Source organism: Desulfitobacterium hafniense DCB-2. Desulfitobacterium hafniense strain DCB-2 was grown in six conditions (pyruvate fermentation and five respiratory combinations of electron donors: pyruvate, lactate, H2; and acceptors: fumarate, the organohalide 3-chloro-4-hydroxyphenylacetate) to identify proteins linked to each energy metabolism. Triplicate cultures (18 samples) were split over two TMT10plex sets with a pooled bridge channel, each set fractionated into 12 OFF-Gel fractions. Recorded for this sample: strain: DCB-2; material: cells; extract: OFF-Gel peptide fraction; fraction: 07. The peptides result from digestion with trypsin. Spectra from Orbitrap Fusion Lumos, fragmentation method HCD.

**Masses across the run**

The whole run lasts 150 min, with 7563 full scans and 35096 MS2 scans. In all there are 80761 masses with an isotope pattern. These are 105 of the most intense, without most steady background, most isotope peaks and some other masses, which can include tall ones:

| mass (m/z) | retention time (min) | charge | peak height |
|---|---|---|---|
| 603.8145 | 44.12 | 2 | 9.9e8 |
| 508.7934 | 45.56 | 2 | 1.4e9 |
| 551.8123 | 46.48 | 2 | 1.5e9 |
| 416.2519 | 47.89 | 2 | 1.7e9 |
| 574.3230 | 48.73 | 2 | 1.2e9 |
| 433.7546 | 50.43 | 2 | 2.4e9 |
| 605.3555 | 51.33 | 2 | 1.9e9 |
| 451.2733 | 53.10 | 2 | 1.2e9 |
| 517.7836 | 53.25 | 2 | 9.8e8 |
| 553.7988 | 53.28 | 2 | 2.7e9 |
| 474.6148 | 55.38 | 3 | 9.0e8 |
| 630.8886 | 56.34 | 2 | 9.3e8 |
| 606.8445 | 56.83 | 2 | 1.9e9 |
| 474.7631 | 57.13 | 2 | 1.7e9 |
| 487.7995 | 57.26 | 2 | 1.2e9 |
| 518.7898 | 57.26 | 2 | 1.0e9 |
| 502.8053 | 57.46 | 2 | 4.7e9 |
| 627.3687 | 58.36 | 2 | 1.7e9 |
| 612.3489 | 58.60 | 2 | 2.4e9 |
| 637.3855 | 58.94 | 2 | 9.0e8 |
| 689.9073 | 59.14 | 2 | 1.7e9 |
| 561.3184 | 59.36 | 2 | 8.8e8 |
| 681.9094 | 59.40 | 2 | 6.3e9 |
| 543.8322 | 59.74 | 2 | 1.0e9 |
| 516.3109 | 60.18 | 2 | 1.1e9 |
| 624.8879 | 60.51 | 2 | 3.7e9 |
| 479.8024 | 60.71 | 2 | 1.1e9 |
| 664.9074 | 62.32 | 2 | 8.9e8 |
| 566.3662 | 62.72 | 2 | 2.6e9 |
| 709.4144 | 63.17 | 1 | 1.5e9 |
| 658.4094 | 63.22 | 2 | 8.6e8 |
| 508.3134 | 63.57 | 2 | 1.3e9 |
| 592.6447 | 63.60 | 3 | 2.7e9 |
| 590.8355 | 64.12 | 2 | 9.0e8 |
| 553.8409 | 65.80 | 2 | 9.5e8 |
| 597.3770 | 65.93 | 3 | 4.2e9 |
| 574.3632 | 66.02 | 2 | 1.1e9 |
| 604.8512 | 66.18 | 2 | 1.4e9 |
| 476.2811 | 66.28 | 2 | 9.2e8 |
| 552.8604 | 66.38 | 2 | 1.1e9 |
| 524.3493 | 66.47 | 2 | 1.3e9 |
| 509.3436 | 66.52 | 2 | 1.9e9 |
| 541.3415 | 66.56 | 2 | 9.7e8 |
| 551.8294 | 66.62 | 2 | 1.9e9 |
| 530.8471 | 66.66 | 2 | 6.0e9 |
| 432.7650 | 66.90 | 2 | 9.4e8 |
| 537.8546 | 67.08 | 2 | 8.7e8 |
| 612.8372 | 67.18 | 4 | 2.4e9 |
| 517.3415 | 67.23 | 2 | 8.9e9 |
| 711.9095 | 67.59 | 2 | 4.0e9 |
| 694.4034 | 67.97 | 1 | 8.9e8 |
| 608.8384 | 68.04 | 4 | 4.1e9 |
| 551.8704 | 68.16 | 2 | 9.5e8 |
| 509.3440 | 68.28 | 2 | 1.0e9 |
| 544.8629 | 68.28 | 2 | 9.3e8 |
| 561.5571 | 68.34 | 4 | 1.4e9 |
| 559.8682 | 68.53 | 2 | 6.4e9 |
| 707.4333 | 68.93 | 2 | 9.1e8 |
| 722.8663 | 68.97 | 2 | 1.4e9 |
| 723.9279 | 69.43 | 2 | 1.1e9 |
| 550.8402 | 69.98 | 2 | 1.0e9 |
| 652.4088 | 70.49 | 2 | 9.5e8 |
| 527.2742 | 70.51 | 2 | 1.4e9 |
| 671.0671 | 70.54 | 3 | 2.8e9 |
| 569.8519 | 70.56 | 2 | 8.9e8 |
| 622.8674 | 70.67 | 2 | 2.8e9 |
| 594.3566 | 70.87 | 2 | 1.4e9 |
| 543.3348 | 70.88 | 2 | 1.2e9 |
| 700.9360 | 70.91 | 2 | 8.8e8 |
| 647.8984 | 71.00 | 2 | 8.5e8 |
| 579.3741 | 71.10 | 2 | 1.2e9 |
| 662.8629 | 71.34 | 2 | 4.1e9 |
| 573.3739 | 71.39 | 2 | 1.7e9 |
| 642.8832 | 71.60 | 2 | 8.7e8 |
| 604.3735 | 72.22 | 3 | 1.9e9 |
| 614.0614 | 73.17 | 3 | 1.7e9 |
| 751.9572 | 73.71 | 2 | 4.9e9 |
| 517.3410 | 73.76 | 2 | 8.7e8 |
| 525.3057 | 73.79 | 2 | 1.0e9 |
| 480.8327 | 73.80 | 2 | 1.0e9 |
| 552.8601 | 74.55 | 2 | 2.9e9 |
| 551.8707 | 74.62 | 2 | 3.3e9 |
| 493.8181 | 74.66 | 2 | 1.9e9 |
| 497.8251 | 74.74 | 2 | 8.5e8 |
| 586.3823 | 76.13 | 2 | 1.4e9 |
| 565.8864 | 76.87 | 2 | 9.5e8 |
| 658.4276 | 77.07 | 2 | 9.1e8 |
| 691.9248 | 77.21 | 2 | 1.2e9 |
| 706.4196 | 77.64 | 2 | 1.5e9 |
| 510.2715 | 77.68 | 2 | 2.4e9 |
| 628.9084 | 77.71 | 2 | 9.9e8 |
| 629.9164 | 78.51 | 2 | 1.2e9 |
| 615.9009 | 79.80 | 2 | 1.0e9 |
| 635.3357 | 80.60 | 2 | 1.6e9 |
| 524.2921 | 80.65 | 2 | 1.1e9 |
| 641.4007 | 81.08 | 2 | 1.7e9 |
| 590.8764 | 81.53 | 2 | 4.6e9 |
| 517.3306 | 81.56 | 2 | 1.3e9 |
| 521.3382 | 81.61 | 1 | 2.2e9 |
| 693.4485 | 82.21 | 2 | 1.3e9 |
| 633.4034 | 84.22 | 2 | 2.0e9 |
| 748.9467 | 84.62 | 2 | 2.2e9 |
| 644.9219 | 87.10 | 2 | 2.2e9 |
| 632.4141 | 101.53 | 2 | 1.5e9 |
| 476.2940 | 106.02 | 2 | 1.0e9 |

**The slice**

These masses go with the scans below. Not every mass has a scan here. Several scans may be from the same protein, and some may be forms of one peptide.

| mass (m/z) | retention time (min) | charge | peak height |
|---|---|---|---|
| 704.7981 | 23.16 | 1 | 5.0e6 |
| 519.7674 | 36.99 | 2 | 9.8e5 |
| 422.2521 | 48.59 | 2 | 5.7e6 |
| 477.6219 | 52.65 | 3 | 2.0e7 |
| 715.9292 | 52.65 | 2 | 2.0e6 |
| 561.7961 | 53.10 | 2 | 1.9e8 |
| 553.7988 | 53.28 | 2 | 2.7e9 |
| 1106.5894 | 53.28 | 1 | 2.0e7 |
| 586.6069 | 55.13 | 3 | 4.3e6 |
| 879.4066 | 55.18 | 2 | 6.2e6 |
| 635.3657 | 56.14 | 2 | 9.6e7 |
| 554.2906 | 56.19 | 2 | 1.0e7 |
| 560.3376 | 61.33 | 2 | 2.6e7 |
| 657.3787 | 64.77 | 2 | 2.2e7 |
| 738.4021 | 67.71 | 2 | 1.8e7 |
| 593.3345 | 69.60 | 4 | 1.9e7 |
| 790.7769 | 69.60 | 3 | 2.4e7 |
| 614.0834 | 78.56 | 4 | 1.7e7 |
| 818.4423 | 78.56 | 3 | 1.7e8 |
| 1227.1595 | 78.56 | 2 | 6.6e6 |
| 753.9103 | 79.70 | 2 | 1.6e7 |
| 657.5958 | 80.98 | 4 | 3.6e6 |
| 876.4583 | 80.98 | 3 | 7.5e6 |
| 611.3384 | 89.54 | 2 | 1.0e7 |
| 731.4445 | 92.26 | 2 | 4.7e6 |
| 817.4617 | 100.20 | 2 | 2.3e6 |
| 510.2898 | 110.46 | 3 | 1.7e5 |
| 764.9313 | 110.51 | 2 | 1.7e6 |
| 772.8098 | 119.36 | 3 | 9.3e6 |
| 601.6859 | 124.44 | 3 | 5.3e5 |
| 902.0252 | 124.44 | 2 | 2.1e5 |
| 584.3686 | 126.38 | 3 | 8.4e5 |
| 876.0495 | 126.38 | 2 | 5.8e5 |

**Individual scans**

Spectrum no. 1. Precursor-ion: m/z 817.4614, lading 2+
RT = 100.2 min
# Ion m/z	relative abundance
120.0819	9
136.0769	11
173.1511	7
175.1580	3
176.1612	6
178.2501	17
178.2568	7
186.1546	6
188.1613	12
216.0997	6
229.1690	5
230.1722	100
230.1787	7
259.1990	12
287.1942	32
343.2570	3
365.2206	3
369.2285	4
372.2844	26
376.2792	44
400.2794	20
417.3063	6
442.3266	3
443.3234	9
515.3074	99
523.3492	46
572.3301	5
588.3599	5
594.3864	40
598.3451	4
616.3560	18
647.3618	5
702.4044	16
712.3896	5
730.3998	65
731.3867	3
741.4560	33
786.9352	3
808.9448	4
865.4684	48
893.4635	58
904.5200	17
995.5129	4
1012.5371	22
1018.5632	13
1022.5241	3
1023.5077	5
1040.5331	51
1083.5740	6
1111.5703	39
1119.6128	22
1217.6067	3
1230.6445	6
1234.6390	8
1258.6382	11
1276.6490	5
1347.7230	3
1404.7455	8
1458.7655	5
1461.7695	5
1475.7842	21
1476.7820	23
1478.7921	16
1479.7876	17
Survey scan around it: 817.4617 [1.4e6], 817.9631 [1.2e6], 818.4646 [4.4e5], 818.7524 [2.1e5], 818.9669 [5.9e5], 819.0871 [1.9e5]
Best match: [TMT6plex]-GLDTNYFAFK[TMT6plex] (confidence 0.99)
Protein: NMT1/THI5 like domain protein (Dhaf_0878, B8FX55)
Marked peaks:
120.08 → immonium F
136.08 → immonium Y
216.10 → internal TN
230.17 → cleaved tag
259.20 → a1
287.19 → b1
372.28 → a2
376.28 → y1
400.28 → b2
515.31 → b3
523.35 → y2
588.36 → a4
594.39 → y3
598.35 → b4-H2O
616.36 → b4
702.40 → a5
712.39 → b5-H2O
730.40 → b5
741.46 → y4
808.94 → precursor-NH3(2+)
865.47 → a6
893.46 → b6
904.52 → y5
1012.54 → a7
1018.56 → y6
1022.52 → b7-H2O
1023.51 → b7-NH3
1040.53 → b7
1083.57 → a8
1111.57 → b8
1119.61 → y7
1217.61 → y8-NH3
1230.64 → a9
1234.64 → y8
1258.64 → b9
1347.72 → y9

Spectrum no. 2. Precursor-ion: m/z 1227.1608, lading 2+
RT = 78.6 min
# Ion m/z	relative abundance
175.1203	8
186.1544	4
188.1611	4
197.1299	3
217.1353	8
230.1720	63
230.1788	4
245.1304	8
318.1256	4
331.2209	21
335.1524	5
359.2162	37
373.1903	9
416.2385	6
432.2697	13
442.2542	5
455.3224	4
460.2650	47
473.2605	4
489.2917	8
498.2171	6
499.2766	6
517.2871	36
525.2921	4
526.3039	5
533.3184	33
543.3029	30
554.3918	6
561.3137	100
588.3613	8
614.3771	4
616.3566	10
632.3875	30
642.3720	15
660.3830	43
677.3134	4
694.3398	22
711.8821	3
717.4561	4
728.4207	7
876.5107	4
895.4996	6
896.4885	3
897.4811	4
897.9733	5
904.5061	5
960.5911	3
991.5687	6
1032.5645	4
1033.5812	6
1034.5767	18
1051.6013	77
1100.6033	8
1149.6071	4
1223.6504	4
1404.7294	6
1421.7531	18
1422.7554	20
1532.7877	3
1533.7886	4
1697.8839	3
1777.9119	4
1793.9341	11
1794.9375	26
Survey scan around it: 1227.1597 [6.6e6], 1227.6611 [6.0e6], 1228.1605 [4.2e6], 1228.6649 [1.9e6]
Best match: [TMT6plex]-ETTVPFQPTGDK[TMT6plex]PVYC[Carbamidomethyl]R (confidence 0.99)
Protein: a variant or close relative of Uncharacterized protein (Dhaf_0281, B8G0T0)
Marked peaks:
175.12 → y1
197.13 → internal VP
217.14 → internal PF-CO
230.17 → cleaved tag
245.13 → internal PF
318.13 → y2-NH3
331.22 → a1
335.15 → y2
359.22 → b1
373.19 → internal PFQ
432.27 → a2
442.25 → b2-H2O
455.32 → internal K[TMT6plex]P
460.27 → b2
498.22 → y3
533.32 → a3
543.30 → b3-H2O
554.39 → internal K[TMT6plex]PV
561.31 → b3
632.39 → a4
642.37 → b4-H2O
660.38 → b4
677.31 → y5-NH3
694.34 → y5
717.46 → internal K[TMT6plex]PVY
728.42 → internal PTGDK[TMT6plex]
876.51 → a6
904.51 → b6
1032.56 → b7
1034.58 → y6-NH3
1051.60 → y6
1149.61 → y7-NH3
1223.65 → y8
1404.73 → y10-NH3
1421.75 → y10
1422.76 → y10+i
1532.79 → y11-NH3
1533.79 → y11-NH3+i
1793.93 → y13

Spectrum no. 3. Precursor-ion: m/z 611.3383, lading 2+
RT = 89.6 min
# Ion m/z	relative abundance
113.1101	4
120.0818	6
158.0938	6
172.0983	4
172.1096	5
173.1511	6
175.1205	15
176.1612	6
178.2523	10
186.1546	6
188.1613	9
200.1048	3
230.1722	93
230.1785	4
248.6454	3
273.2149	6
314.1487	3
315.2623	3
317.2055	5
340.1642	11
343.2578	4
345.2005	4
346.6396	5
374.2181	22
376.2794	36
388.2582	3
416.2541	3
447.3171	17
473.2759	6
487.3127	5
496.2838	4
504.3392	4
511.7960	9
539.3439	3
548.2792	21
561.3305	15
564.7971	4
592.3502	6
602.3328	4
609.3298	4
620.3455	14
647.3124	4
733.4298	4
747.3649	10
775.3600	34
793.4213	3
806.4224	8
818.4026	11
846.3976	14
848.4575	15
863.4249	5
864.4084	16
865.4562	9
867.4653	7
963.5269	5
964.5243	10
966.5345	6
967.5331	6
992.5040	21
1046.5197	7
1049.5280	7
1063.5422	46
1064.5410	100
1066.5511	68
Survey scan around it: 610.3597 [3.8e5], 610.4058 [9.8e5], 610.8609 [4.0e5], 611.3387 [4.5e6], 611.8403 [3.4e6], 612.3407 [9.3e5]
Best match: [TMT6plex]-WGFIDQAR (confidence 0.90)
Protein: NMT1/THI5 like domain protein (Dhaf_0878, B8FX55)
Marked peaks:
120.08 → immonium F
158.09 → y1-NH3
175.12 → y1
230.17 → cleaved tag
374.22 → y3
388.26 → a1
416.25 → b1
473.28 → b2
592.35 → a3
602.33 → y5
620.35 → b3
733.43 → b4
806.42 → y7
848.46 → b5

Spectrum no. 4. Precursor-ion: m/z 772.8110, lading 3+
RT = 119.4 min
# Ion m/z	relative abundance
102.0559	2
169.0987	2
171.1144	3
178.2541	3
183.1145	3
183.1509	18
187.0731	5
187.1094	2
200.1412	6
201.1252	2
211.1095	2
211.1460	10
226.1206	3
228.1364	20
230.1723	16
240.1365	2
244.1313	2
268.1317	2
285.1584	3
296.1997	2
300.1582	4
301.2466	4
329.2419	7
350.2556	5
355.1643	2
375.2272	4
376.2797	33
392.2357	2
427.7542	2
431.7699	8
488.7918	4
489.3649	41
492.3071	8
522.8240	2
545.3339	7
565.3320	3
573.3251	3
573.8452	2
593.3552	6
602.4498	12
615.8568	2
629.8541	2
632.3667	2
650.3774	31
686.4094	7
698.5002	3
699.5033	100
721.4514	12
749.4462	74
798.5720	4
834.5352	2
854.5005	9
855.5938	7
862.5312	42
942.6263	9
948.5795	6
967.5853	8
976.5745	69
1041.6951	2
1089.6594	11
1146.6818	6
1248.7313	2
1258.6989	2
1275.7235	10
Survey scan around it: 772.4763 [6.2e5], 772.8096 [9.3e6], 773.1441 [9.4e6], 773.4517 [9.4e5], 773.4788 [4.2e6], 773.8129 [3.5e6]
Best match: [TMT6plex]-VYTGVLNIGEVSGVPIIK[TMT6plex] (confidence 0.99)
Protein: 4Fe-4S ferredoxin iron-sulfur binding domain protein (Dhaf_1983, B8FRA8)
Marked peaks:
102.06 → immonium E
169.10 → internal VS-H2O
171.11 → internal IG
183.15 → internal PI-CO
187.07 → internal GE
187.11 → internal VS
200.14 → internal LN-CO
211.15 → internal PI
226.12 → internal VSG-H2O
228.14 → internal LN
230.17 → cleaved tag
244.13 → internal VSG
285.16 → internal NIG
300.16 → internal IGE
301.25 → a1
329.24 → b1
350.26 → y4(2+)
376.28 → y1
489.36 → y2
492.31 → b2
593.36 → b3
602.45 → y3
632.37 → b4-H2O
650.38 → b4
699.50 → y4
721.45 → a5
749.45 → b5
798.57 → y5
834.54 → a6
855.59 → y6
862.53 → b6
942.63 → y7
948.58 → a7
976.57 → b7
1041.70 → y8
1089.66 → b8
1146.68 → b9
1258.70 → b10-NH3
1275.72 → b10

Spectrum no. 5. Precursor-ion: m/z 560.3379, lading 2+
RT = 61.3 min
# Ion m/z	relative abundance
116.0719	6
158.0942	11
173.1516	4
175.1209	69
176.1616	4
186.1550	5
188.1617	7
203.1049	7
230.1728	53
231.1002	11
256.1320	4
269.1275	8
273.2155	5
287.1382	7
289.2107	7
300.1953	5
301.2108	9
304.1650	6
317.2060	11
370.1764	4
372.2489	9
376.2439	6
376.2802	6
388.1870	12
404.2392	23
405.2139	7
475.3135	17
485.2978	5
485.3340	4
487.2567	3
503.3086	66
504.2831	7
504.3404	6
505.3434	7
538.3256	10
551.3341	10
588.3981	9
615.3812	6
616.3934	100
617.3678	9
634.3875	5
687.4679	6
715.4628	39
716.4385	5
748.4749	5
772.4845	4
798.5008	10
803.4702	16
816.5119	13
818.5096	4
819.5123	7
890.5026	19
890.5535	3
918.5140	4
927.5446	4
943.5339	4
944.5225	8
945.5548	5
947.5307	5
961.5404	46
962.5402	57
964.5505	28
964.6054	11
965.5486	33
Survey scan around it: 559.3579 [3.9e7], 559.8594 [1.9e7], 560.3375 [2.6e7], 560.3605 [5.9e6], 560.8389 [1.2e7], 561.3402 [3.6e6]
Best match: [TMT6plex]-SSVLVTER (confidence 0.99)
Protein: Transcriptional regulator, GntR family (Dhaf_4635, B8FXN5)
Marked peaks:
158.09 → y1-NH3
175.12 → y1
203.10 → internal TE-CO
230.17 → cleaved tag
231.10 → internal TE
287.14 → y2-NH3
289.21 → a1
300.20 → internal SVL
304.17 → y2
317.21 → b1
376.24 → a2
388.19 → y3-NH3
404.24 → b2
405.21 → y3
475.31 → a3
485.30 → b3-H2O
487.26 → y4-NH3
503.31 → b3
504.28 → y4
551.33 → precursor-H2O(2+)
588.40 → a4
616.39 → b4
617.37 → y5
687.47 → a5
715.46 → b5
716.44 → y6
798.50 → b6-H2O
803.47 → y7
816.51 → b6
927.54 → b7-H2O
945.55 → b7

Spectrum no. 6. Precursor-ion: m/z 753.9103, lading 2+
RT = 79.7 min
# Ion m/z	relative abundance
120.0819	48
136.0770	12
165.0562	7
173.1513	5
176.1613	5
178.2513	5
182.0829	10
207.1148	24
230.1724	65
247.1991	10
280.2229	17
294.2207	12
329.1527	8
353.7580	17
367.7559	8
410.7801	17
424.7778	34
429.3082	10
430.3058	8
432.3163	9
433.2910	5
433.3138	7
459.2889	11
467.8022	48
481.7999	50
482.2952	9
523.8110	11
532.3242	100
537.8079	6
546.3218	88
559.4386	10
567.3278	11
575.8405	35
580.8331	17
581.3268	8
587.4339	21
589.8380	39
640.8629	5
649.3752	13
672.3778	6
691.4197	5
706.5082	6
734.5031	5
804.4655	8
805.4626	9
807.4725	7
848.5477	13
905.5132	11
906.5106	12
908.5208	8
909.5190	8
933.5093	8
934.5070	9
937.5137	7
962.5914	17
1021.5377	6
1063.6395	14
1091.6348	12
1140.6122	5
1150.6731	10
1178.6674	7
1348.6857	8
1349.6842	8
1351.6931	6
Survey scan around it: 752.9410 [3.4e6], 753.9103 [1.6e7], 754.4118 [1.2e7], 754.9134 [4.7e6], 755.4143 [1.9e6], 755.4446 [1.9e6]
Best match: [TMT6plex]-K[TMT6plex]FNNESFY (confidence 0.99)
Protein: Transcriptional regulator, GntR family (Dhaf_4635, B8FXN5)
Marked peaks:
120.08 → immonium F
136.08 → immonium Y
182.08 → y1
230.17 → cleaved tag
329.15 → y2
481.80 → b4(2+)
537.81 → b5-NH3(2+)
546.32 → b5(2+)
559.44 → a1
580.83 → b6-H2O(2+)
581.33 → b6-NH3(2+)
587.43 → b1
589.84 → b6(2+)
706.51 → a2
734.50 → b2
848.55 → b3
962.59 → b4
1063.64 → a5
1091.63 → b5
1150.67 → a6
1178.67 → b6

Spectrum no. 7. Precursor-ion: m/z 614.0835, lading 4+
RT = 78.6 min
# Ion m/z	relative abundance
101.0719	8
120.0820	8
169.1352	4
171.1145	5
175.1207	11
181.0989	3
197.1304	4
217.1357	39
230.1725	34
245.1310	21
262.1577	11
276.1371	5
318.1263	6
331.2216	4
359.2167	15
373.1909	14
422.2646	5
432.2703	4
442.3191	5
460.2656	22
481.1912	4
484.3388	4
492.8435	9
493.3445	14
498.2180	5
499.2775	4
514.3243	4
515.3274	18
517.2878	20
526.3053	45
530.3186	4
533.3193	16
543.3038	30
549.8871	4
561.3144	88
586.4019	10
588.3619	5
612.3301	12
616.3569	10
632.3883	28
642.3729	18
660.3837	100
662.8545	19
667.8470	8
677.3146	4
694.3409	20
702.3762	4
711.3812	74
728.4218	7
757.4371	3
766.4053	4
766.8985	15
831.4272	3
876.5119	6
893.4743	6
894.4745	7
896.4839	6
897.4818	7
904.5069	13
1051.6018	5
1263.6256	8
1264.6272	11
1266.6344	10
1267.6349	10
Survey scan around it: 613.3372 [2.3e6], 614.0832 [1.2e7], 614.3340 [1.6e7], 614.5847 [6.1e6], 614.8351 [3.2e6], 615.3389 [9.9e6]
Same neutral mass as scan 2, in a different charge state and at about the same time. Shared peaks include that scan's b2, b3, b4, b6, y1, y3, y5 and y6.
Best match: [TMT6plex]-ETTVPFQPTGDK[TMT6plex]PVYC[Carbamidomethyl]R (confidence 0.99)
Protein: a variant or close relative of Uncharacterized protein (Dhaf_0281, B8G0T0)
Marked peaks:
101.07 → immonium Q
120.08 → immonium F
169.14 → internal VP-CO
175.12 → y1
197.13 → internal VP
217.14 → internal PF-CO
230.17 → cleaved tag
245.13 → internal PF
276.14 → internal FQ
318.13 → y2-NH3
331.22 → a1
359.22 → b1
373.19 → internal PFQ
432.27 → a2
460.27 → b2
481.19 → y3-NH3
498.22 → y3
526.31 → y6(2+)
530.32 → internal GDK[TMT6plex]
533.32 → a3
543.30 → b3-H2O
561.31 → b3
612.33 → y8(2+)
632.39 → a4
642.37 → b4-H2O
660.38 → b4
662.85 → y9(2+)
677.31 → y5-NH3
694.34 → y5
702.38 → y10-H2O(2+)
711.38 → y10(2+)
728.42 → internal PTGDK[TMT6plex]
757.44 → b5
766.41 → y11-H2O(2+)
766.90 → y11-NH3(2+)
876.51 → a6
904.51 → b6
1051.60 → y6

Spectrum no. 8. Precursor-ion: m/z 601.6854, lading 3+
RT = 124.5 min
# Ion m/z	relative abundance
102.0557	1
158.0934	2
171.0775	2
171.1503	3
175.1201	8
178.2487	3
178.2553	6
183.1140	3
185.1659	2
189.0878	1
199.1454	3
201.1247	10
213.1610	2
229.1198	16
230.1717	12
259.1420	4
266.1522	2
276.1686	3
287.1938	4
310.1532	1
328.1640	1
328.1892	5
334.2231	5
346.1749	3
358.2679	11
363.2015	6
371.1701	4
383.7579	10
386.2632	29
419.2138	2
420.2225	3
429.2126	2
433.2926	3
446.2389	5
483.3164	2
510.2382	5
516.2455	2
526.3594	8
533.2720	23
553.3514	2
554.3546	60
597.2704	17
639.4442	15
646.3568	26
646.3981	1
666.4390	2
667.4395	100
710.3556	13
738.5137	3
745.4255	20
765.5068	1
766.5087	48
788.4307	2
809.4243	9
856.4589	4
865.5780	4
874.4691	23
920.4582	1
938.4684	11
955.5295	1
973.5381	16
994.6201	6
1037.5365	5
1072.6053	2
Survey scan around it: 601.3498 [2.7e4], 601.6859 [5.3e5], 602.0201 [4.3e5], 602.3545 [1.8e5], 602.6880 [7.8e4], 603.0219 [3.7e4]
Best match: [TMT6plex]-GVPALVVEVLSM[Oxidation]STR (confidence 0.99)
Protein: Prevent-host-death family protein (Dhaf_2156, B8FS52)
Marked peaks:
102.06 → immonium E
158.09 → y1-NH3
171.08 → internal ST-H2O
171.15 → internal VV-CO
175.12 → y1
183.11 → internal LS-H2O
185.17 → internal LV-CO
189.09 → internal ST
199.15 → internal VV
201.12 → internal LS
213.16 → internal LV
229.12 → internal VE
230.17 → cleaved tag
259.14 → y2-NH3
276.17 → y2
287.19 → b1
328.19 → internal VVE
346.17 → y3-NH3
358.27 → a2
363.20 → y3
386.26 → b2
446.24 → y4-CH4SO
483.32 → b3
510.24 → y4
526.36 → a4
533.27 → y5-CH4SO
554.35 → b4
597.27 → y5
639.44 → a5
646.36 → y6-CH4SO
667.44 → b5
710.36 → y6
738.51 → a6
745.43 → y7-CH4SO
766.51 → b6
809.42 → y7
865.58 → b7
874.47 → y8-CH4SO
920.46 → y8-H2O
938.47 → y8
973.54 → y9-CH4SO
994.62 → b8
1037.54 → y9
1072.61 → y10-CH4SO

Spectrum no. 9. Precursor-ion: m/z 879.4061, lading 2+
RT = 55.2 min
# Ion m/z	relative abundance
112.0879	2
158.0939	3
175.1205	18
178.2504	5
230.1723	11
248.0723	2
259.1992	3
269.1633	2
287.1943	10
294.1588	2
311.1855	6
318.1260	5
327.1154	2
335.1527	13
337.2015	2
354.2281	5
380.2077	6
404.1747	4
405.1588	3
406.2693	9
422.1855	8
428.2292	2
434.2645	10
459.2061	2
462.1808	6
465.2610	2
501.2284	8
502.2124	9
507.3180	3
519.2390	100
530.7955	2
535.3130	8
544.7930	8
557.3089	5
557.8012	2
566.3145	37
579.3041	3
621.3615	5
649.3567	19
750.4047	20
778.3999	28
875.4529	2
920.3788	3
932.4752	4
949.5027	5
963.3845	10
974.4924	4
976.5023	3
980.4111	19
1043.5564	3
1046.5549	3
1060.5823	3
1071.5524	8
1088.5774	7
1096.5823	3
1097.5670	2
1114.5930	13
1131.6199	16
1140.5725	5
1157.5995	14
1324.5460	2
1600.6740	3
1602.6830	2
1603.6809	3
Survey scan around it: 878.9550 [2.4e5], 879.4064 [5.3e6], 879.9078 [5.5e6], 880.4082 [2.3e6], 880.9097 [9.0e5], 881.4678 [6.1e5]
Best match: [TMT6plex]-GFTNEPGRC[Trioxidation]PSC[Carbamidomethyl]R (confidence 0.90)
Protein: Uncharacterized protein (Dhaf_0281, B8G0T0)
Marked peaks:
112.09 → immonium R-NH3
158.09 → y1-NH3
175.12 → y1
230.17 → cleaved tag
248.07 → internal SC[Carbamidomethyl]
259.20 → a1
287.19 → b1
311.19 → internal PGR
318.13 → y2-NH3
335.15 → y2
404.17 → y3-H2O
405.16 → y3-NH3
406.27 → a2
422.19 → y3
434.26 → b2
462.18 → internal PGRC[Trioxidation]
501.23 → y4-H2O
502.21 → y4-NH3
507.32 → a3
519.24 → y4
535.31 → b3
544.79 → b8(2+)
621.36 → a4
649.36 → b4
750.40 → a5
778.40 → b5
875.45 → b6
932.48 → b7
963.38 → y8-NH3
980.41 → y8
1060.58 → a8
1071.55 → b8-NH3
1088.58 → b8
1324.55 → y11

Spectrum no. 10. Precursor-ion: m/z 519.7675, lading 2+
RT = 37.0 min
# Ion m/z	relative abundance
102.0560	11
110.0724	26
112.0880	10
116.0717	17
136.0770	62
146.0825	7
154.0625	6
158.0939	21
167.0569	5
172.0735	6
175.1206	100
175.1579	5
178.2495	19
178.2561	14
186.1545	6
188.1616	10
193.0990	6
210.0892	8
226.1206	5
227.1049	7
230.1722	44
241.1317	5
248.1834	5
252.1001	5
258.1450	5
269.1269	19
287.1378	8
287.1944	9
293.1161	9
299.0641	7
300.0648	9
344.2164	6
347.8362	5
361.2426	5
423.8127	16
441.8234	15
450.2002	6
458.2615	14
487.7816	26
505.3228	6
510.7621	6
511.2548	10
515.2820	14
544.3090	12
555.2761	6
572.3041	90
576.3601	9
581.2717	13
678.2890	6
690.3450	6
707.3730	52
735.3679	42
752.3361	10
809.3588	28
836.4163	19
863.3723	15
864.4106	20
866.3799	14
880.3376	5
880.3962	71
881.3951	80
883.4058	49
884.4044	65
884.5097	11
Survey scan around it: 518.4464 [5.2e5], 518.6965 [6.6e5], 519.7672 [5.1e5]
Best match: [TMT6plex]-GGNGGYQ[Deamidated]R (confidence 0.99)
Protein: Uncharacterized protein (Dhaf_0281, B8G0T0)
Marked peaks:
112.09 → immonium R-NH3
136.08 → immonium Y
158.09 → y1-NH3
175.12 → y1
230.17 → cleaved tag
287.14 → y2-NH3
287.19 → b1
344.22 → b2
450.20 → y3-NH3
458.26 → b3
510.76 → precursor-H2O(2+)
511.25 → precursor-NH3(2+)
515.28 → b4
544.31 → a5
555.28 → b5-NH3
572.30 → b5
581.27 → y5
678.29 → y6-NH3
707.37 → a6
735.37 → b6
752.34 → y7
836.42 → a7
864.41 → b7

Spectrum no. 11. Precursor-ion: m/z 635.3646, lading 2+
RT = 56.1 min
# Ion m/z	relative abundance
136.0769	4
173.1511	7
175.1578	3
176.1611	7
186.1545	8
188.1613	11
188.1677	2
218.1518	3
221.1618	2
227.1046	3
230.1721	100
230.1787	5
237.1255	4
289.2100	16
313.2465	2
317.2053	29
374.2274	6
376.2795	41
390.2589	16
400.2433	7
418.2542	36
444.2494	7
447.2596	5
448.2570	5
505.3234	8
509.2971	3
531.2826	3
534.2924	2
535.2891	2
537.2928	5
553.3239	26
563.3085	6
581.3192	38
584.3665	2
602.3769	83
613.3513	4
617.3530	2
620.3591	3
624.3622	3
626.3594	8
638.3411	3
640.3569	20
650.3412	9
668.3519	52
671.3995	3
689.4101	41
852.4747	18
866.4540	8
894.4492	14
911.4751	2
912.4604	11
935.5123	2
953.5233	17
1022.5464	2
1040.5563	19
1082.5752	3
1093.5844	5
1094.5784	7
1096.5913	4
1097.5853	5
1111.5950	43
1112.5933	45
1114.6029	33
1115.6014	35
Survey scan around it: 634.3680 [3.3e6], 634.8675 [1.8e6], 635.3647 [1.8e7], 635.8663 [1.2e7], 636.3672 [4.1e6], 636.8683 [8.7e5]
Best match: [TMT6plex]-STYSPEK[TMT6plex] (confidence 0.99)
Protein: Transcriptional regulator, GntR family (Dhaf_4635, B8FXN5)
Marked peaks:
136.08 → immonium Y
227.10 → internal PE
230.17 → cleaved tag
289.21 → a1
317.21 → b1
376.28 → y1
390.26 → a2
400.24 → b2-H2O
418.25 → b2
505.32 → y2
553.32 → a3
563.31 → b3-H2O
581.32 → b3
584.37 → y3-H2O
602.38 → y3
626.36 → precursor-H2O(2+)
640.36 → a4
650.34 → b4-H2O
668.35 → b4
671.40 → y4-H2O
689.41 → y4
852.47 → y5
866.45 → a6
894.45 → b6
935.51 → y6-H2O
953.52 → y6

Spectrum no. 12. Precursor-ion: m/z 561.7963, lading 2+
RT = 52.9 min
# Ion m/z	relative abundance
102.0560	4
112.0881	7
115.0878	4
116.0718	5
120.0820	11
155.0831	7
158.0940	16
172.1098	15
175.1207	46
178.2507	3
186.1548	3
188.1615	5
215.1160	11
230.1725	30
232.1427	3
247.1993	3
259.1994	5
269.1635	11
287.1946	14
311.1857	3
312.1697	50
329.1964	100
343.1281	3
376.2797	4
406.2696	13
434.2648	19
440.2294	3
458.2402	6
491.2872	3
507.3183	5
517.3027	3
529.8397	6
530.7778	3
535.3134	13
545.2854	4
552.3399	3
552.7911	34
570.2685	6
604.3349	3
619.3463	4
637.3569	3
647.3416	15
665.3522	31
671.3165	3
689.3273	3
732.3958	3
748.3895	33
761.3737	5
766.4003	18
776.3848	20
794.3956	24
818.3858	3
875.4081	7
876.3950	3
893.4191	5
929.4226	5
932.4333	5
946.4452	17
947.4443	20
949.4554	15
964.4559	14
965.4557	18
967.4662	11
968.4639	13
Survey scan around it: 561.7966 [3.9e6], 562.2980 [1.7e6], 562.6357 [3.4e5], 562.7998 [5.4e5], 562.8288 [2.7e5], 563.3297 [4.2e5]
Best match: no confident match

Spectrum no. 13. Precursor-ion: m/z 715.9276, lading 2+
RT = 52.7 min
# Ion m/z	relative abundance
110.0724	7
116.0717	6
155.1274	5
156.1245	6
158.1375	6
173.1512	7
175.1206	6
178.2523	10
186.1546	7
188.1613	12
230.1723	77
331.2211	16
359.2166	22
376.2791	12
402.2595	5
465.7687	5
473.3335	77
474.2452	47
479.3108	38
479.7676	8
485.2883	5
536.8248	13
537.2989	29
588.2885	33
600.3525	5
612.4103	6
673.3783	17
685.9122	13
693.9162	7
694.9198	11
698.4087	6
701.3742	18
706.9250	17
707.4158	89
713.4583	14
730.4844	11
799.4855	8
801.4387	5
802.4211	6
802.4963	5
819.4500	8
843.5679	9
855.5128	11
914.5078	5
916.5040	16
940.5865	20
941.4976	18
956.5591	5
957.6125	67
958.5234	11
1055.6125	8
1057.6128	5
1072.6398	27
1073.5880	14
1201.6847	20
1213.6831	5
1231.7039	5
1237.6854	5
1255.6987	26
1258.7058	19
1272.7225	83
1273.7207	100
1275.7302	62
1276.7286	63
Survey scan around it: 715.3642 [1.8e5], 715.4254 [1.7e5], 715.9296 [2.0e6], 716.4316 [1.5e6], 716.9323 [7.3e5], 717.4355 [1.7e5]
Best match: [TMT6plex]-EDNITRPK[TMT6plex] (confidence 0.99)
Protein: NMT1/THI5 like domain protein (Dhaf_0878, B8FX55)
Marked peaks:
230.17 → cleaved tag
331.22 → a1
359.22 → b1
376.28 → y1
473.33 → y2
474.25 → b2
479.31 → y6(2+)
479.77 → b6(2+)
485.29 → internal NITR
536.82 → y7(2+)
588.29 → b3
612.41 → y3-NH3
673.38 → a4
701.37 → b4
706.93 → precursor-H2O(2+)
707.42 → precursor-NH3(2+)
713.46 → y4-NH3
730.48 → y4
802.42 → b5
843.57 → y5
940.59 → y6-NH3
941.50 → b6-NH3
957.61 → y6
958.52 → b6
1055.61 → y7-NH3
1072.64 → y7

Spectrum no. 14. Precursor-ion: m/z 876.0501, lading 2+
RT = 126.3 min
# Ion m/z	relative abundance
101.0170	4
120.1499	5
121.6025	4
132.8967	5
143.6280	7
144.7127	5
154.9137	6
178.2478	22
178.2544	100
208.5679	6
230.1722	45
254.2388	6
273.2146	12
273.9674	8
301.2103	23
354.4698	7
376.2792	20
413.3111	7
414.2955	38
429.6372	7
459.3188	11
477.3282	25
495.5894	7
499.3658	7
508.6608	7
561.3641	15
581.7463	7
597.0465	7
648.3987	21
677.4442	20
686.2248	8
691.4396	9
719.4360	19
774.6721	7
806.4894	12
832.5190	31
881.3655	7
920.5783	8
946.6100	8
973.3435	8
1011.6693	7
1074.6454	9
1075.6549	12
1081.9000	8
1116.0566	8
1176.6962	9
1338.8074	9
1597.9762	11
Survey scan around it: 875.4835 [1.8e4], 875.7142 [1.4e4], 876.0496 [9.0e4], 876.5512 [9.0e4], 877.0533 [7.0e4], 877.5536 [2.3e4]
Best match: [TMT6plex]-ALFSALLETVTK[TMT6plex] (confidence 0.99)
Protein: 4Fe-4S ferredoxin iron-sulfur binding domain protein (Dhaf_1983, B8FRA8)
Marked peaks:
230.17 → cleaved tag
273.21 → a1
301.21 → b1
376.28 → y1
414.30 → b2
459.32 → y2-H2O
477.33 → y2
561.36 → b3
648.40 → b4
677.44 → y4
691.44 → a5
719.44 → b5
806.49 → y5
832.52 → b6
1074.65 → b8
1075.65 → b8+i

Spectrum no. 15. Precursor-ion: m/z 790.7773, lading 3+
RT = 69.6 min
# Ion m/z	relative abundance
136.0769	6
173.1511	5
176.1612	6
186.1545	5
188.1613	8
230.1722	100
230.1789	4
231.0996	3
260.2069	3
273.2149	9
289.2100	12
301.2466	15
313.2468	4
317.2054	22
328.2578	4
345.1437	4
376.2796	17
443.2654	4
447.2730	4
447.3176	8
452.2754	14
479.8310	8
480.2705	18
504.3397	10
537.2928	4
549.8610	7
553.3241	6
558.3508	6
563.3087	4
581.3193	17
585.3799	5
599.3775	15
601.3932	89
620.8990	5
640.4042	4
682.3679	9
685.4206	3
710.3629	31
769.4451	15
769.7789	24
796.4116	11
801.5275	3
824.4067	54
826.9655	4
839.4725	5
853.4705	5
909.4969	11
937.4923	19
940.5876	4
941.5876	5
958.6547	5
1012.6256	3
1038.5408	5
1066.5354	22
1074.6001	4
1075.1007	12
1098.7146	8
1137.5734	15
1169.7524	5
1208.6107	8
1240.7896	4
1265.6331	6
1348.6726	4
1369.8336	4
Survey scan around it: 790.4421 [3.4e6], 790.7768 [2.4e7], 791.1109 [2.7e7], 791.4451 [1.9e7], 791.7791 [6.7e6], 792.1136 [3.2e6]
Best match: [TMT6plex]-SYTENIEAAGM[Oxidation]K[TMT6plex]PGAK[TMT6plex] (confidence 0.99)
Protein: Transcriptional regulator, GntR family (Dhaf_4635, B8FXN5)
Marked peaks:
136.08 → immonium Y
230.17 → cleaved tag
231.10 → internal TE
289.21 → a1
317.21 → b1
345.14 → internal TEN
376.28 → y1
447.32 → y2
452.28 → a2
479.83 → y5(2+)
480.27 → b2
504.34 → y3
553.32 → a3
563.31 → b3-H2O
581.32 → b3
601.39 → y4
682.37 → a4
710.36 → b4
769.45 → precursor-CH4SO(3+)
769.78 → precursor-CH4SO(3+)+i
796.41 → a5
824.41 → b5
909.50 → a6
937.49 → b6
958.65 → y5
1038.54 → a7
1066.54 → b7
1098.71 → y7-CH4SO
1137.57 → b8
1169.75 → y8-CH4SO
1208.61 → b9
1240.79 → y9-CH4SO
1265.63 → b10
1348.67 → b11-CH4SO
1369.83 → y10-CH4SO

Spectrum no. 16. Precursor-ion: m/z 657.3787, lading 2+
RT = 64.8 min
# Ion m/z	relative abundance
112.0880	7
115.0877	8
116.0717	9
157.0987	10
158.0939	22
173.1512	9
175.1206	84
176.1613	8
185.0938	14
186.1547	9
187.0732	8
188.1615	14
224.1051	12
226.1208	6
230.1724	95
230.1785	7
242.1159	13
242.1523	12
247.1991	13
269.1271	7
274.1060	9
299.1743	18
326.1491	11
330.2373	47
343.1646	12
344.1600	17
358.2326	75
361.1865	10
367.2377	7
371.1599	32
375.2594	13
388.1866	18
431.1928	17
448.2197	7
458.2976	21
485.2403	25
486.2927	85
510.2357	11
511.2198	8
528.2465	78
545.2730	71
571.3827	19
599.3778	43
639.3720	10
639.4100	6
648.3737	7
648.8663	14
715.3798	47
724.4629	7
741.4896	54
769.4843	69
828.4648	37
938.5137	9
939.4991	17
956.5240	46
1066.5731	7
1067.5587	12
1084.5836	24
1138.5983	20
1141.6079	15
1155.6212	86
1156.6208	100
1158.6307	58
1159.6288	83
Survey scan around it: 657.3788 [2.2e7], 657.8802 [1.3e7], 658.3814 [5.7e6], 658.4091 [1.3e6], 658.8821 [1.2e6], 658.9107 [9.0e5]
Best match: [TMT6plex]-QQLGIPSGER (confidence 0.99)
Protein: CMP/dCMP deaminase zinc-binding (Dhaf_4824, B8FZ67)
Marked peaks:
112.09 → immonium R-NH3
157.10 → internal PS-CO
158.09 → y1-NH3
175.12 → y1
185.09 → internal PS
187.07 → internal GE
224.11 → internal PSG-H2O
230.17 → cleaved tag
242.12 → internal PSG
242.15 → internal QL
274.11 → internal SGE
299.17 → internal QLG
330.24 → a1
344.16 → y3-NH3
358.23 → b1
361.19 → y3
371.16 → internal PSGE
431.19 → y4-NH3
448.22 → y4
458.30 → a2
486.29 → b2
528.25 → y5-NH3
545.27 → y5
571.38 → a3
599.38 → b3
639.37 → b4-NH3
648.37 → precursor-H2O(2+)
648.87 → precursor-NH3(2+)
715.38 → y7
741.49 → a5
769.48 → b5
828.46 → y8
938.51 → y9-H2O
939.50 → y9-NH3
956.52 → y9

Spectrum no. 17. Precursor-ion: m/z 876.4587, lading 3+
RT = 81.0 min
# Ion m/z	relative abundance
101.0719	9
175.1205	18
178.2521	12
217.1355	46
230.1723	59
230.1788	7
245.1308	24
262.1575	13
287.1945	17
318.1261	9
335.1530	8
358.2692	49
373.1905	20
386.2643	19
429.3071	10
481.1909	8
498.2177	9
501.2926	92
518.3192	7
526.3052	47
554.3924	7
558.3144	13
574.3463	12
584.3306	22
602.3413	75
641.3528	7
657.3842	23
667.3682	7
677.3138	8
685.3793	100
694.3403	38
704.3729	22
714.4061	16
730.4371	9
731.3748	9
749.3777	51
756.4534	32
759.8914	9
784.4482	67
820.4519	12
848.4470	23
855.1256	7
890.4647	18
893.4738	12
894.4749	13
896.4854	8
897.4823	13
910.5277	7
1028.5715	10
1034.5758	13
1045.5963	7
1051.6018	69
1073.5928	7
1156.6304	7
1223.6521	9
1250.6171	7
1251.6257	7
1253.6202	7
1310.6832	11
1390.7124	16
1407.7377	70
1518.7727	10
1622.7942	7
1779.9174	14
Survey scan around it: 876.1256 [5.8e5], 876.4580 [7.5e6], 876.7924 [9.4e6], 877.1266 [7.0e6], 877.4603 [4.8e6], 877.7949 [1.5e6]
Best match: [TMT6plex]-GVDTM[Oxidation]VPFQPSGDK[TMT6plex]PVYC[Carbamidomethyl]R (confidence 0.99)
Protein: Uncharacterized protein (Dhaf_0281, B8G0T0)
Marked peaks:
101.07 → immonium Q
175.12 → y1
217.14 → internal PF-CO
230.17 → cleaved tag
245.13 → internal PF
287.19 → b1
318.13 → y2-NH3
335.15 → y2
358.27 → a2
373.19 → internal PFQ
386.26 → b2
481.19 → y3-NH3
498.22 → y3
501.29 → b3
526.31 → y6(2+)
554.39 → internal K[TMT6plex]PV
574.35 → a4
584.33 → b4-H2O
602.34 → b4
677.31 → y5-NH3
685.38 → b5-CH4SO
694.34 → y5
704.37 → y10(2+)
714.41 → internal PSGDK[TMT6plex]
749.38 → b5
759.89 → y11-NH3(2+)
784.45 → b6-CH4SO
820.45 → a6
848.45 → b6
855.13 → precursor-CH4SO(3+)
890.46 → y13(2+)
1028.57 → b8-CH4SO
1034.58 → y6-NH3
1051.60 → y6
1156.63 → b9-CH4SO
1223.65 → y8
1310.68 → y9
1390.71 → y10-NH3
1407.74 → y10
1518.77 → y11-NH3
1779.92 → y13

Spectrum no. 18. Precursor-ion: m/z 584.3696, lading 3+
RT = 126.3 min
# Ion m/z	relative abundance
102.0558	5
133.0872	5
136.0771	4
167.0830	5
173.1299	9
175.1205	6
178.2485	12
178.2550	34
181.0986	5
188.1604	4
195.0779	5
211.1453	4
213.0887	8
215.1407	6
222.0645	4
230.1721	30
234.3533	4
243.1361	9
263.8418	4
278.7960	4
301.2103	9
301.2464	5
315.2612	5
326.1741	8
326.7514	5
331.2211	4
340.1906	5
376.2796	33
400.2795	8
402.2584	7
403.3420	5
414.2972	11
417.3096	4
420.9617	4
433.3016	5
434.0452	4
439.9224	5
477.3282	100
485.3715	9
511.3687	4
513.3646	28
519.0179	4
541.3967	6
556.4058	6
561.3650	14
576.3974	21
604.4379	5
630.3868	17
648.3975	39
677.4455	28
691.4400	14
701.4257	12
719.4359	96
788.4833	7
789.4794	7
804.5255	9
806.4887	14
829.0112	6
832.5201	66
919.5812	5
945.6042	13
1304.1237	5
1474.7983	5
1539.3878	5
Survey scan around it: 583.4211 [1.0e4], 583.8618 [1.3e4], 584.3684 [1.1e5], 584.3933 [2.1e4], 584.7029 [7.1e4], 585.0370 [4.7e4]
The same neutral mass as scan 14, at another charge and at about the same time. Recurring here: that scan's b3, b4, b5, b6, y1, y2, y4 and y5.
Best match: [TMT6plex]-ALFSALLETVTK[TMT6plex] (confidence 0.99)
Protein: 4Fe-4S ferredoxin iron-sulfur binding domain protein (Dhaf_1983, B8FRA8)
Marked peaks:
102.06 → immonium E
215.14 → internal LE-CO
230.17 → cleaved tag
243.14 → internal LE
301.21 → b1
376.28 → y1
414.30 → b2
477.33 → y2
561.37 → b3
576.40 → y3
630.39 → b4-H2O
648.40 → b4
677.45 → y4
691.44 → a5
701.43 → b5-H2O
719.44 → b5
788.48 → y5-H2O
804.53 → a6
806.49 → y5
832.52 → b6
919.58 → y6
945.60 → b7

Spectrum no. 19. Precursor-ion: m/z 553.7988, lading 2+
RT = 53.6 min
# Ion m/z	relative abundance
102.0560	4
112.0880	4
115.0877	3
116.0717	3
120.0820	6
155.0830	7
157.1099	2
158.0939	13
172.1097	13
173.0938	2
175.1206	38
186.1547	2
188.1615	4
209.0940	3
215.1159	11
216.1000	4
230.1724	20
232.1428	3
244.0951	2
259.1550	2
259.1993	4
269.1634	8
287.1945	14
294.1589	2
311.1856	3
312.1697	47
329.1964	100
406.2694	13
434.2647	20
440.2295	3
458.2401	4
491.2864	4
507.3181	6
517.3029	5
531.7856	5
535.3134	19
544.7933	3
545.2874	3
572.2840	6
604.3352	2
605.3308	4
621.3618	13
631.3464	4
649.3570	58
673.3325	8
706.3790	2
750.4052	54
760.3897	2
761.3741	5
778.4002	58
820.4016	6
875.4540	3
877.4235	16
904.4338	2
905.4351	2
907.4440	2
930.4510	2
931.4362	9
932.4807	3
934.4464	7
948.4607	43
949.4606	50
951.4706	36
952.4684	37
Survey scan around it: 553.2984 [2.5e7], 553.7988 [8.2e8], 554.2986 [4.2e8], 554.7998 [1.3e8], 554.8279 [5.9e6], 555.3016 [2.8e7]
Against scan 9, this peptide measures about 651.21 Da lighter. Recurring here: that scan's b1, b2, b3, b4, b5, b6, b7 and y1. Shifted by that mass: that scan's y8 to 329.20 (y3 here), y11 to 673.33 (y6 here).
Best match: [TMT6plex]-GFTNEPGR (confidence 0.99)
Protein: Uncharacterized protein (Dhaf_0281, B8G0T0)
Marked peaks:
102.06 → immonium E
112.09 → immonium R-NH3
120.08 → immonium F
155.08 → internal PG
157.11 → y1-H2O
158.09 → y1-NH3
175.12 → y1
215.12 → y2-NH3
216.10 → internal TN
230.17 → cleaved tag
232.14 → y2
244.10 → internal NE
259.20 → a1
287.19 → b1
311.19 → y3-H2O
312.17 → y3-NH3
329.20 → y3
406.27 → a2
434.26 → b2
440.23 → y4-H2O
458.24 → y4
507.32 → a3
517.30 → b3-H2O
535.31 → b3
544.79 → precursor-H2O(2+)
545.29 → precursor-NH3(2+)
572.28 → y5
621.36 → a4
631.35 → b4-H2O
649.36 → b4
673.33 → y6
750.41 → a5
760.39 → b5-H2O
761.37 → b5-NH3
778.40 → b5
820.40 → y7
875.45 → b6
932.48 → b7

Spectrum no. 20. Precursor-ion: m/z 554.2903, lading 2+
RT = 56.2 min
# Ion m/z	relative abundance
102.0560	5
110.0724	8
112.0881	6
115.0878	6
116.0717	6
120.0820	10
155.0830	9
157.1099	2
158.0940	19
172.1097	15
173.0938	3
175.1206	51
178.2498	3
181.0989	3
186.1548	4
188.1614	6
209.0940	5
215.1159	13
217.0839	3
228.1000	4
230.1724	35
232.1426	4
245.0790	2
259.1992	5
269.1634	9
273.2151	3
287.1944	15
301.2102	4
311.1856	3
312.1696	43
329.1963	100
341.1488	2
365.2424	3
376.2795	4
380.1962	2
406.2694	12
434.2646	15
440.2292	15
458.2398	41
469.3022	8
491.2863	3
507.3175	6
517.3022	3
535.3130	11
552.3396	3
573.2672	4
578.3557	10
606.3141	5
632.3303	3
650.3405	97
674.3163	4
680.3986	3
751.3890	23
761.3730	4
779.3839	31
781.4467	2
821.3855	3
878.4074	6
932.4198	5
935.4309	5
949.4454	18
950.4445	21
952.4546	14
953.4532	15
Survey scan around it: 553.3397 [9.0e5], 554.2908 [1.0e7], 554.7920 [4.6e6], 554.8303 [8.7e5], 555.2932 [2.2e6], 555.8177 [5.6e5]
Compared with scan 19, the neutral mass is about 0.98 Da heavier. Recurring here: scan 19's b1, b2, b3, y1, y2, y3 and y4. Moved by the same mass: scan 19's b4 to 650.34, b5 to 779.38, y5 to 573.27, y6 to 674.32, y7 to 821.39.
Best match: [TMT6plex]-GFTN[Deamidated]EPGR (confidence 0.99)
Protein: Uncharacterized protein (Dhaf_0281, B8G0T0)
Marked peaks:
102.06 → immonium E
112.09 → immonium R-NH3
120.08 → immonium F
155.08 → internal PG
157.11 → y1-H2O
158.09 → y1-NH3
175.12 → y1
215.12 → y2-NH3
217.08 → internal TN[Deamidated]
230.17 → cleaved tag
232.14 → y2
245.08 → internal N[Deamidated]E
259.20 → a1
287.19 → b1
311.19 → y3-H2O
312.17 → y3-NH3
329.20 → y3
406.27 → a2
434.26 → b2
440.23 → y4-H2O
458.24 → y4
507.32 → a3
517.30 → b3-H2O
535.31 → b3
573.27 → y5
632.33 → b4-H2O
650.34 → b4
674.32 → y6
751.39 → a5
761.37 → b5-H2O
779.38 → b5
821.39 → y7

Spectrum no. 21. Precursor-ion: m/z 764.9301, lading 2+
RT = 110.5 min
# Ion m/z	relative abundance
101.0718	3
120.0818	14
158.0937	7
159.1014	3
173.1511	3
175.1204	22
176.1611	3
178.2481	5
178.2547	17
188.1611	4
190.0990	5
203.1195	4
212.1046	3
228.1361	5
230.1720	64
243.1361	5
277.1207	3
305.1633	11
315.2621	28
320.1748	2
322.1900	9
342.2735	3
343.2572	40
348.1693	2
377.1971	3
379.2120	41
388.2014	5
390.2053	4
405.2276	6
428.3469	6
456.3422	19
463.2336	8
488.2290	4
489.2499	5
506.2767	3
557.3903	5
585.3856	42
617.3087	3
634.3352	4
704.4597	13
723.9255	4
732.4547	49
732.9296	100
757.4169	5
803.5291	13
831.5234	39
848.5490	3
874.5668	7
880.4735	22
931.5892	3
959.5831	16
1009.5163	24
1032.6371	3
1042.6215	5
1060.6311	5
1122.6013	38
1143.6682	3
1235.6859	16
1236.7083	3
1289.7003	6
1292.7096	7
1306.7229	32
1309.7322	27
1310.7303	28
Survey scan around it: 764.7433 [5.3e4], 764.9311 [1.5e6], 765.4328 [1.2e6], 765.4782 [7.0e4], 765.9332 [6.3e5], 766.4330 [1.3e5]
Best match: [TMT6plex]-LIEFVQTM[Oxidation]FR (confidence 0.99)
Protein: a variant or close relative of Transcriptional regulator, GntR family (Dhaf_4635, B8FXN5)
Marked peaks:
101.07 → immonium Q
120.08 → immonium F
158.09 → y1-NH3
175.12 → y1
230.17 → cleaved tag
305.16 → y2-NH3
315.26 → a1
322.19 → y2
343.26 → b1
390.21 → internal IEF
405.23 → y3-CH4SO
428.35 → a2
456.34 → b2
506.28 → y4-CH4SO
557.39 → a3
585.39 → b3
634.34 → y5-CH4SO
704.46 → a4
732.45 → b4
732.93 → precursor-CH4SO(2+)
803.53 → a5
831.52 → b5
880.47 → y7-CH4SO
931.59 → a6
959.58 → b6
1009.52 → y8-CH4SO
1032.64 → a7
1042.62 → b7-H2O
1060.63 → b7
1122.60 → y9-CH4SO
1143.67 → b8-CH4SO

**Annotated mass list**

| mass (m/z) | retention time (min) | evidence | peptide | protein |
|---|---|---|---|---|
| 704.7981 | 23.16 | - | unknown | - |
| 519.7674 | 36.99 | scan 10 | [TMT6plex]-GGNGGYQ[Deamidated]R | Uncharacterized protein (B8G0T0) |
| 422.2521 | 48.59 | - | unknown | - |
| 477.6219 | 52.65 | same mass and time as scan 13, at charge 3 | [TMT6plex]-EDNITRPK[TMT6plex] | NMT1/THI5 like domain protein (B8FX55) |
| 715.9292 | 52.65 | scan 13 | [TMT6plex]-EDNITRPK[TMT6plex] | NMT1/THI5 like domain protein (B8FX55) |
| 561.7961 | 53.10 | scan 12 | unknown | - |
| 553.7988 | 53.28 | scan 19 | [TMT6plex]-GFTNEPGR | Uncharacterized protein (B8G0T0) |
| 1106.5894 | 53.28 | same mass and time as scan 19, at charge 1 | [TMT6plex]-GFTNEPGR | Uncharacterized protein (B8G0T0) |
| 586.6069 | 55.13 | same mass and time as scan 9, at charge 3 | [TMT6plex]-GFTNEPGRC[Trioxidation]PSC[Carbamidomethyl]R | Uncharacterized protein (B8G0T0) |
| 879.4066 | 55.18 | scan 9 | [TMT6plex]-GFTNEPGRC[Trioxidation]PSC[Carbamidomethyl]R | Uncharacterized protein (B8G0T0) |
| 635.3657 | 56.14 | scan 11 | [TMT6plex]-STYSPEK[TMT6plex] | Transcriptional regulator, GntR family (B8FXN5) |
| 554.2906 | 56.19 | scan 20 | [TMT6plex]-GFTN[Deamidated]EPGR | Uncharacterized protein (B8G0T0) |
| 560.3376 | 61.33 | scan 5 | [TMT6plex]-SSVLVTER | Transcriptional regulator, GntR family (B8FXN5) |
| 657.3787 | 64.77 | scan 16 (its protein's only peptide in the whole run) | [TMT6plex]-QQLGIPSGER | CMP/dCMP deaminase zinc-binding (B8FZ67) (rests on one peptide) |
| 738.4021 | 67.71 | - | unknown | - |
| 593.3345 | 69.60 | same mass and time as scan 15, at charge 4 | [TMT6plex]-SYTENIEAAGM[Oxidation]K[TMT6plex]PGAK[TMT6plex] | Transcriptional regulator, GntR family (B8FXN5) |
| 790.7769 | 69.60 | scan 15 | [TMT6plex]-SYTENIEAAGM[Oxidation]K[TMT6plex]PGAK[TMT6plex] | Transcriptional regulator, GntR family (B8FXN5) |
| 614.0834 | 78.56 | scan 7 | [TMT6plex]-ETTVPFQPTGDK[TMT6plex]PVYC[Carbamidomethyl]R | a variant or close relative of Uncharacterized protein (B8G0T0) |
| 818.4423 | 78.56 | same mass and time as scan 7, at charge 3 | [TMT6plex]-ETTVPFQPTGDK[TMT6plex]PVYC[Carbamidomethyl]R | a variant or close relative of Uncharacterized protein (B8G0T0) |
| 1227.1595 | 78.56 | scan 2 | [TMT6plex]-ETTVPFQPTGDK[TMT6plex]PVYC[Carbamidomethyl]R | a variant or close relative of Uncharacterized protein (B8G0T0) |
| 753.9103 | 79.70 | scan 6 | [TMT6plex]-K[TMT6plex]FNNESFY | Transcriptional regulator, GntR family (B8FXN5) |
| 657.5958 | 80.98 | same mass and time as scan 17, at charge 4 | [TMT6plex]-GVDTM[Oxidation]VPFQPSGDK[TMT6plex]PVYC[Carbamidomethyl]R | Uncharacterized protein (B8G0T0) |
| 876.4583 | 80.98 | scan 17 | [TMT6plex]-GVDTM[Oxidation]VPFQPSGDK[TMT6plex]PVYC[Carbamidomethyl]R | Uncharacterized protein (B8G0T0) |
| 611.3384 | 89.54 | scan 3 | [TMT6plex]-WGFIDQAR | NMT1/THI5 like domain protein (B8FX55) |
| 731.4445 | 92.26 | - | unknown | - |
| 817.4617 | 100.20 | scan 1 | [TMT6plex]-GLDTNYFAFK[TMT6plex] | NMT1/THI5 like domain protein (B8FX55) |
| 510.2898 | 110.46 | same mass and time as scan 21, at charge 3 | [TMT6plex]-LIEFVQTM[Oxidation]FR | a variant or close relative of Transcriptional regulator, GntR family (B8FXN5) |
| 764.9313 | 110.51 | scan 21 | [TMT6plex]-LIEFVQTM[Oxidation]FR | a variant or close relative of Transcriptional regulator, GntR family (B8FXN5) |
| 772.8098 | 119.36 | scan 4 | [TMT6plex]-VYTGVLNIGEVSGVPIIK[TMT6plex] | 4Fe-4S ferredoxin iron-sulfur binding domain protein (B8FRA8) |
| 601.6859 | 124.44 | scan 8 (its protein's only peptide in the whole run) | [TMT6plex]-GVPALVVEVLSM[Oxidation]STR | Prevent-host-death family protein (B8FS52) (rests on one peptide) |
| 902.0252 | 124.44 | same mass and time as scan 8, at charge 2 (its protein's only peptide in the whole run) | [TMT6plex]-GVPALVVEVLSM[Oxidation]STR | Prevent-host-death family protein (B8FS52) (rests on one peptide) |
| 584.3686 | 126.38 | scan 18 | [TMT6plex]-ALFSALLETVTK[TMT6plex] | 4Fe-4S ferredoxin iron-sulfur binding domain protein (B8FRA8) |
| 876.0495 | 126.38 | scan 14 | [TMT6plex]-ALFSALLETVTK[TMT6plex] | 4Fe-4S ferredoxin iron-sulfur binding domain protein (B8FRA8) |

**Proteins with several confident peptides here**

- Scans 1, 3 and 13: 3 peptides of NMT1/THI5 like domain protein (Dhaf_0878, B8FX55). These scans cover residues 134-141, 210-219 and 301-308 of its 339 residues.
- Scans 2, 7, 9, 10, 17, 19 and 20: 5 peptides of Uncharacterized protein (Dhaf_0281, B8G0T0) or of its close relatives.
- Scans 4, 14 and 18: 2 peptides of 4Fe-4S ferredoxin iron-sulfur binding domain protein (Dhaf_1983, B8FRA8). These scans cover residues 130-147 and 270-281 of its 291 residues.
- Scans 5, 6, 11, 15 and 21: 5 peptides of Transcriptional regulator, GntR family (Dhaf_4635, B8FXN5) or of its close relatives.